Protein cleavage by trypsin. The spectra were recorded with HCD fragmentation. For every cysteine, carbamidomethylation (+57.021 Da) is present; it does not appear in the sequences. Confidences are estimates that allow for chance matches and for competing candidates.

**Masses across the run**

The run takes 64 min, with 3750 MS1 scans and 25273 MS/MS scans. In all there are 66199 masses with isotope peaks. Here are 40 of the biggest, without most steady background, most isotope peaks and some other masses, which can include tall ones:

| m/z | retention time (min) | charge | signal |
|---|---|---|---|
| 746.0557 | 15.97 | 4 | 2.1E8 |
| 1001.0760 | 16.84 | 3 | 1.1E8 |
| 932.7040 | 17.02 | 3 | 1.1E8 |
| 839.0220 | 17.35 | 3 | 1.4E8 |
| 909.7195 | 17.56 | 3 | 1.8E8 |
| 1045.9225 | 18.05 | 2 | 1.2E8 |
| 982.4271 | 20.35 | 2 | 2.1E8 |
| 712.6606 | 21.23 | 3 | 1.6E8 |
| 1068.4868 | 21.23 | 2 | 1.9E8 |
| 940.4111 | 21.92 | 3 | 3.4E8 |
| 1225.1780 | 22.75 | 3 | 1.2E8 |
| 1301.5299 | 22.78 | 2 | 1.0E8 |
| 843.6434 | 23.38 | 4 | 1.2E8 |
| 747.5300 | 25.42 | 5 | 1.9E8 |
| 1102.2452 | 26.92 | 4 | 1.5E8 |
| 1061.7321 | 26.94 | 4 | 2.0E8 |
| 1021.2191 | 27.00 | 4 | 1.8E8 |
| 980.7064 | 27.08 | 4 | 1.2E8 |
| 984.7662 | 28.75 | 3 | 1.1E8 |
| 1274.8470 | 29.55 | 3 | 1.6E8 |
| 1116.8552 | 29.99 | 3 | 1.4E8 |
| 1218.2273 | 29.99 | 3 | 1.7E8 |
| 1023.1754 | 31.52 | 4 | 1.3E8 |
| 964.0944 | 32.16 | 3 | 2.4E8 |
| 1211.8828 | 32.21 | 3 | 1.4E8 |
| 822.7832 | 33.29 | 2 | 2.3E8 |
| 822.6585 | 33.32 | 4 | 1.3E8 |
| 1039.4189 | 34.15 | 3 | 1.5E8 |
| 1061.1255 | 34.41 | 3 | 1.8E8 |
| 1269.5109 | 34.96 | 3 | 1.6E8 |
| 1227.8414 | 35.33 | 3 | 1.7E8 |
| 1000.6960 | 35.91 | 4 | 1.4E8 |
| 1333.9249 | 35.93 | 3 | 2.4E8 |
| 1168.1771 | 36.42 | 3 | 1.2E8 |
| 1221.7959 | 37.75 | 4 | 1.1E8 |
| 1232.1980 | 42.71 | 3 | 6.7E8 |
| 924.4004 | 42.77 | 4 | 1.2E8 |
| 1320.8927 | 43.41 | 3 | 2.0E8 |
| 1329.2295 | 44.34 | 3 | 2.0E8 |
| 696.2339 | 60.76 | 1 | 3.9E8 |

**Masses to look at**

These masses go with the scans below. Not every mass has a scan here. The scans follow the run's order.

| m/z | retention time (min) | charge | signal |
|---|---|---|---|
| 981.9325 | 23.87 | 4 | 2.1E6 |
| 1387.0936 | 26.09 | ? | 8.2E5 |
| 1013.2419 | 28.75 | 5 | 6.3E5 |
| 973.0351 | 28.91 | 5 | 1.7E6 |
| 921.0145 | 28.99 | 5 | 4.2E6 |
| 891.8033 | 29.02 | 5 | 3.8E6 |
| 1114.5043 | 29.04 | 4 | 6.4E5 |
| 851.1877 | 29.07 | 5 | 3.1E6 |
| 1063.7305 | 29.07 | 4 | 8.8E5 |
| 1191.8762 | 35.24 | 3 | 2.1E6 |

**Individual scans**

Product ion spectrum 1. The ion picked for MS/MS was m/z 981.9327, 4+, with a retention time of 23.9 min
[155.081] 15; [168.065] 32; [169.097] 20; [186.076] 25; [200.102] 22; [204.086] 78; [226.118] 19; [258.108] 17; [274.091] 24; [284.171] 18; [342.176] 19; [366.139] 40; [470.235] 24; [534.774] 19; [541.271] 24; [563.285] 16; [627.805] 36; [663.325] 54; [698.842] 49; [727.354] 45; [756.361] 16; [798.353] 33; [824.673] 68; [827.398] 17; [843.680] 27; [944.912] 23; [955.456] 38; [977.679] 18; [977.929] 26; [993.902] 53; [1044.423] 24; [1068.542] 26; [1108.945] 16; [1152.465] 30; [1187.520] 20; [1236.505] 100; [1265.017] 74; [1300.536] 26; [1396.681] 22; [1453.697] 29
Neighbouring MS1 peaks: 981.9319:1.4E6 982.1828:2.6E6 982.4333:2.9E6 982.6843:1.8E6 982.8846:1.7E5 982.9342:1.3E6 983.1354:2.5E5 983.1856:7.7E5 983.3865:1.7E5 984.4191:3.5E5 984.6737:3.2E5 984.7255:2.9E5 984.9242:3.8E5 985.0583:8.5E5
First choice: AAAGAQASQAQLGEAAGPASETPAGTESPHSSAS(ph)PCQEHK
Assignment confidence: 0.40
Could also be: AAAGAQASQAQLGEAAGPASETPAGTES(ph)PHSSASPCQEHK (prob. 0.30); AAAGAQASQAQLGEAAGPASETPAGTESPHSS(ph)ASPCQEHK (prob. 0.10); AAAGAQASQAQLGEAAGPASETPAGTESPHS(ph)SASPCQEHK (prob. 0.05)
Annotation for the first candidate: 155.081 (int GP), 169.097 (int PA), 200.102 (int AQ), 226.118 (int AGP), 258.108 (int QE), 284.171 (y2), 342.176 (b5), 470.235 (b6), 541.271 (b7), 756.361 (b9), 798.353 (y6), 824.673 (y23+++), 827.398 (b10), 843.680 (y24+++), 944.912 (y18-H3PO4++), 955.456 (b11), 977.679 (precursor-NH3++++), 977.929 (precursor-NH3++++ isotope), 993.902 (y18++), 1044.423 (y19++), 1068.542 (b12), 1108.945 (y20++), 1152.465 (y21++), 1187.520 (y23-H3PO4++), 1236.505 (y23++), 1265.017 (y24++), 1300.536 (y25++), 1396.681 (b16), 1453.697 (b17)

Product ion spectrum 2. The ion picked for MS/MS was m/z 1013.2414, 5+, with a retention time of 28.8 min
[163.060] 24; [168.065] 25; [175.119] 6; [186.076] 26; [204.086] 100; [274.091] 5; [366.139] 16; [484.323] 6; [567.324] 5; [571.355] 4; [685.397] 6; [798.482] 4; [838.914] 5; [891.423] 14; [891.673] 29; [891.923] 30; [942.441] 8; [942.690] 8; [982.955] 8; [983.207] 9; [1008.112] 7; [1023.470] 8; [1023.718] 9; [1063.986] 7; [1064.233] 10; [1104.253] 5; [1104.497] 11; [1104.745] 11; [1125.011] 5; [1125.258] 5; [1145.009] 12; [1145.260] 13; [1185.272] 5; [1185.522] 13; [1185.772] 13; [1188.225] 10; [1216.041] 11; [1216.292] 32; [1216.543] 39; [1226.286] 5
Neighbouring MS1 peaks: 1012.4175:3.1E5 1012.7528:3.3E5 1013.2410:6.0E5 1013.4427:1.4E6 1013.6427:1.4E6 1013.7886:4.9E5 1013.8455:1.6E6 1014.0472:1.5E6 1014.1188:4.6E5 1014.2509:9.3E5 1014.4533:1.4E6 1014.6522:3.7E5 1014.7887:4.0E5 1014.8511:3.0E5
First choice: unidentified

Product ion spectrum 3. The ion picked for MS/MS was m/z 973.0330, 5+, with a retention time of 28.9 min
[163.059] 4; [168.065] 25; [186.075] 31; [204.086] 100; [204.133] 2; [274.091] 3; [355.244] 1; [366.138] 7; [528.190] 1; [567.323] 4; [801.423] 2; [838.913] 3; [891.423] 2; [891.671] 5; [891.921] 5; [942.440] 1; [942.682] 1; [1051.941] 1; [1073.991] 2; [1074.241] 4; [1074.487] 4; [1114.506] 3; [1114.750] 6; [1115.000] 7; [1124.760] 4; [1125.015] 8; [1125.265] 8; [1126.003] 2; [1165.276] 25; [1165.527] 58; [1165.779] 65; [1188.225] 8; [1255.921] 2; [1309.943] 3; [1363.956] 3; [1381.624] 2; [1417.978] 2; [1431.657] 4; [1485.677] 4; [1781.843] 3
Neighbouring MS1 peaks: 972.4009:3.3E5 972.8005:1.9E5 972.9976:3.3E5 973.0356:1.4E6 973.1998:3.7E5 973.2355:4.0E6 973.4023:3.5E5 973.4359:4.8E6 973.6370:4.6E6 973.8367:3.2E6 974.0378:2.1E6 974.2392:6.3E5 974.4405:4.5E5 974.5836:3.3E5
First choice: VVRPDSELGERPPEDN(HexNAc5Hex3)QSFQYDHEAFLGK
Assignment confidence: 0.90
Annotation: 168.065 (HexNAc-2H2O), 186.075 (HexNAc-H2O), 204.086 (HexNAc), 204.133 (y2), 355.244 (b3), 366.138 (HexHexNAc), 528.190 (Hex2HexNAc), 567.323 (b5), 801.423 (y7), 838.913 (b15++), 891.423 (Y1++++), 891.671 (Y1++++ isotope), 891.921 (Y1++++ 2nd isotope), 1188.225 (Y1+++), 1255.921 (Y2+++), 1309.943 (Y3+++), 1363.956 (Y4+++), 1417.978 (Y5+++), 1781.843 (Y1++)

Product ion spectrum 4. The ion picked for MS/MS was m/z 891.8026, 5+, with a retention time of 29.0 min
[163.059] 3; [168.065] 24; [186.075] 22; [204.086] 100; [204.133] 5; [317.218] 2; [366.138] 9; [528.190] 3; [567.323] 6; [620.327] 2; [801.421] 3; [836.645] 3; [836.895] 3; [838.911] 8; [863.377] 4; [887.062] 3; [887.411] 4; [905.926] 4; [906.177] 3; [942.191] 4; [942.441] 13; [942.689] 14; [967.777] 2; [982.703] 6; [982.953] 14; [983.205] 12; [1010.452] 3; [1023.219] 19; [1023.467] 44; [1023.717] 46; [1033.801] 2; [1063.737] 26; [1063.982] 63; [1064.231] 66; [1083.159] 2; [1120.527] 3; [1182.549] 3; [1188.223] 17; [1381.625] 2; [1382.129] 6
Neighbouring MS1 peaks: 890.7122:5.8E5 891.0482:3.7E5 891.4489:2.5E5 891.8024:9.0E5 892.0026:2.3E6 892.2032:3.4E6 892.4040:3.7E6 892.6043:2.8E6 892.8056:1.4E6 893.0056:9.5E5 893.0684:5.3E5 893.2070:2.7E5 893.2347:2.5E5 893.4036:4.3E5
First choice: VVRPDSELGERPPEDN(HexNAc3Hex3)QSFQYDHEAFLGK
Assignment confidence: 0.90
Annotation: 168.065 (HexNAc-2H2O), 186.075 (HexNAc-H2O), 204.086 (HexNAc), 204.133 (y2), 317.218 (y3), 366.138 (HexHexNAc), 528.190 (Hex2HexNAc), 567.323 (b5), 801.421 (y7), 838.911 (b15++), 942.191 (Y2++++), 942.441 (Y2++++ isotope), 942.689 (Y2++++ 2nd isotope), 982.703 (Y3++++), 982.953 (Y3++++ isotope), 983.205 (Y3++++ 2nd isotope), 1023.219 (Y4++++), 1023.467 (Y4++++ isotope), 1023.717 (Y4++++ 2nd isotope), 1063.737 (Y5++++), 1063.982 (Y5++++ isotope), 1064.231 (Y5++++ 2nd isotope), 1120.527 (Y0+++), 1188.223 (Y1+++)

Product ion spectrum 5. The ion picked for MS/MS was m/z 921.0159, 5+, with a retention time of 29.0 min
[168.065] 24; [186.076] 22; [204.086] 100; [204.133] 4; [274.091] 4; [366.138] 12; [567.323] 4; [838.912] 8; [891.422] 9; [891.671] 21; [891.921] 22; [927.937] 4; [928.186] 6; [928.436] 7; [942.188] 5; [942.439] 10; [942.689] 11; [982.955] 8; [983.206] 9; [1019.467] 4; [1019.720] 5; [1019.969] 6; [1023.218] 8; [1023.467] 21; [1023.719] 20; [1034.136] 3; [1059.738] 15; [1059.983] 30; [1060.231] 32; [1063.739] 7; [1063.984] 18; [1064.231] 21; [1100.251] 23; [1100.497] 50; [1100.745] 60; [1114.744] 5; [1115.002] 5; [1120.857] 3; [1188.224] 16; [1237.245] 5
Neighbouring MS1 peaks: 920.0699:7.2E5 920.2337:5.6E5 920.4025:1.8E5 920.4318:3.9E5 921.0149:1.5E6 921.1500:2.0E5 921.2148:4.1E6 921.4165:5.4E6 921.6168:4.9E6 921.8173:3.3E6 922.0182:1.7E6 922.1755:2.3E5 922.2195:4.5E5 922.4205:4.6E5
First choice: none found

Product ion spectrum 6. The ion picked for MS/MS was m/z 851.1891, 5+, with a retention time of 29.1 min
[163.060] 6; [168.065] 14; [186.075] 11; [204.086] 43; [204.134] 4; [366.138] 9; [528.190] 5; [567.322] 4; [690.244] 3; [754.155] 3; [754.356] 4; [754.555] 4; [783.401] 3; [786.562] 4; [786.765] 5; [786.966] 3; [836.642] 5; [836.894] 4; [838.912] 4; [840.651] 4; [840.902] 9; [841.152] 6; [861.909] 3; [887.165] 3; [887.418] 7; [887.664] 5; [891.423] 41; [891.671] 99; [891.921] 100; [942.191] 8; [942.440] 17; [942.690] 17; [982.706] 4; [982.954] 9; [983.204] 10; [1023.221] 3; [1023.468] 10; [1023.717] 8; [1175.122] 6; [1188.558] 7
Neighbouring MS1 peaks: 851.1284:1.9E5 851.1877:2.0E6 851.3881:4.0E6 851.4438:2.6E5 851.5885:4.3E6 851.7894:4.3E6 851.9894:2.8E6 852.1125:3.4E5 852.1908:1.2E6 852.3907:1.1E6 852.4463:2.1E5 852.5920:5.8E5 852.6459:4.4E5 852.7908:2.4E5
First choice: no reliable match

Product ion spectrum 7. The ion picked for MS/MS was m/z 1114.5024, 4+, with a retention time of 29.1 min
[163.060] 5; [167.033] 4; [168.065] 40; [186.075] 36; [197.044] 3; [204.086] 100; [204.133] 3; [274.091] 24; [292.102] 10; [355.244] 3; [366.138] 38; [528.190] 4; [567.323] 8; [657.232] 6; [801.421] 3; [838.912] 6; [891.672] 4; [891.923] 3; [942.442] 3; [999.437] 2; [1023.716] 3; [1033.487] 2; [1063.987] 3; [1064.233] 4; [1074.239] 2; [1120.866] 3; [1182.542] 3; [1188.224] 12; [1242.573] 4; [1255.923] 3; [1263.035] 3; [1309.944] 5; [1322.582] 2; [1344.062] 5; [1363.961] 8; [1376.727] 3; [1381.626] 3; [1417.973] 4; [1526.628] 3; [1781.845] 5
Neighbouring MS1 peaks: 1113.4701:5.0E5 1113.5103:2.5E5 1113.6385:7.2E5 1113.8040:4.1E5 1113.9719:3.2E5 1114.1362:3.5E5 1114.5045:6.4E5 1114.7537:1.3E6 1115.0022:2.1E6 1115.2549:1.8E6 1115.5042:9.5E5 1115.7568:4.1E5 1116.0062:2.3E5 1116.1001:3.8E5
First choice: VVRPDSELGERPPEDNQSFQYDHEAFLGK with an N-glycan of about 1095 Da, composition not settled
Assignment confidence: 0.90
Annotation: 168.065 (HexNAc-2H2O), 186.075 (HexNAc-H2O), 204.086 (HexNAc), 204.133 (y2), 355.244 (b3), 366.138 (HexHexNAc), 528.190 (Hex2HexNAc), 567.323 (b5), 801.421 (y7), 838.912 (b15++), 1188.224 (Y1+++), 1255.923 (Y2+++), 1309.944 (Y3+++), 1363.961 (Y4+++), 1417.973 (Y5+++), 1781.845 (Y1++)

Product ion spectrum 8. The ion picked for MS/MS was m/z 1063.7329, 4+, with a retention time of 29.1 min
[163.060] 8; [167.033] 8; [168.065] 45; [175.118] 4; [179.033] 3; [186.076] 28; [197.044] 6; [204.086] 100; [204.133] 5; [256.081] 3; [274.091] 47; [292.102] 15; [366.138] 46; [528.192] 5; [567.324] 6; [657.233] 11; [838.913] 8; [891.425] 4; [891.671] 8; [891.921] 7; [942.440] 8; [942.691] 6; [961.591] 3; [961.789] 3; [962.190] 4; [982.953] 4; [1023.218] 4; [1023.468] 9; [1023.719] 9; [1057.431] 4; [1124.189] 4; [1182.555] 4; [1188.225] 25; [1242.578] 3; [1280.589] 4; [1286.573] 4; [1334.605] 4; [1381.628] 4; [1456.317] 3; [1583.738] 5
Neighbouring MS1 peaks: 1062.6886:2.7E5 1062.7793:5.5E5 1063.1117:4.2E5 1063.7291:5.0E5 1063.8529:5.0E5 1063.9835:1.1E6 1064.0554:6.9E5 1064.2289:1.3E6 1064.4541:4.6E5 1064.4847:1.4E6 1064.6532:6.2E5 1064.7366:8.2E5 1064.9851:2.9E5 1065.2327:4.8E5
First choice: unidentified

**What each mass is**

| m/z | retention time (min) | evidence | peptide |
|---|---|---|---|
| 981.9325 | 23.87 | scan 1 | AAAGAQASQAQLGEAAGPASETPAGTESPHSSAS(ph)PCQEHK (site uncertain) |
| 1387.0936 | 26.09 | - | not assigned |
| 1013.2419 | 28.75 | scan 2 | not assigned |
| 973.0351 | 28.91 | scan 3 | VVRPDSELGERPPEDN(HexNAc5Hex3)QSFQYDHEAFLGK |
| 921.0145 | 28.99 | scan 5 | not assigned |
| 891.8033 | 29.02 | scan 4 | VVRPDSELGERPPEDN(HexNAc3Hex3)QSFQYDHEAFLGK |
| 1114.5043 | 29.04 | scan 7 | VVRPDSELGERPPEDNQSFQYDHEAFLGK, glycosylated (about 1095 Da of glycan, composition uncertain) |
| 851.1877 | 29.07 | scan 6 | not assigned |
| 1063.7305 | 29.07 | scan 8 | not assigned |
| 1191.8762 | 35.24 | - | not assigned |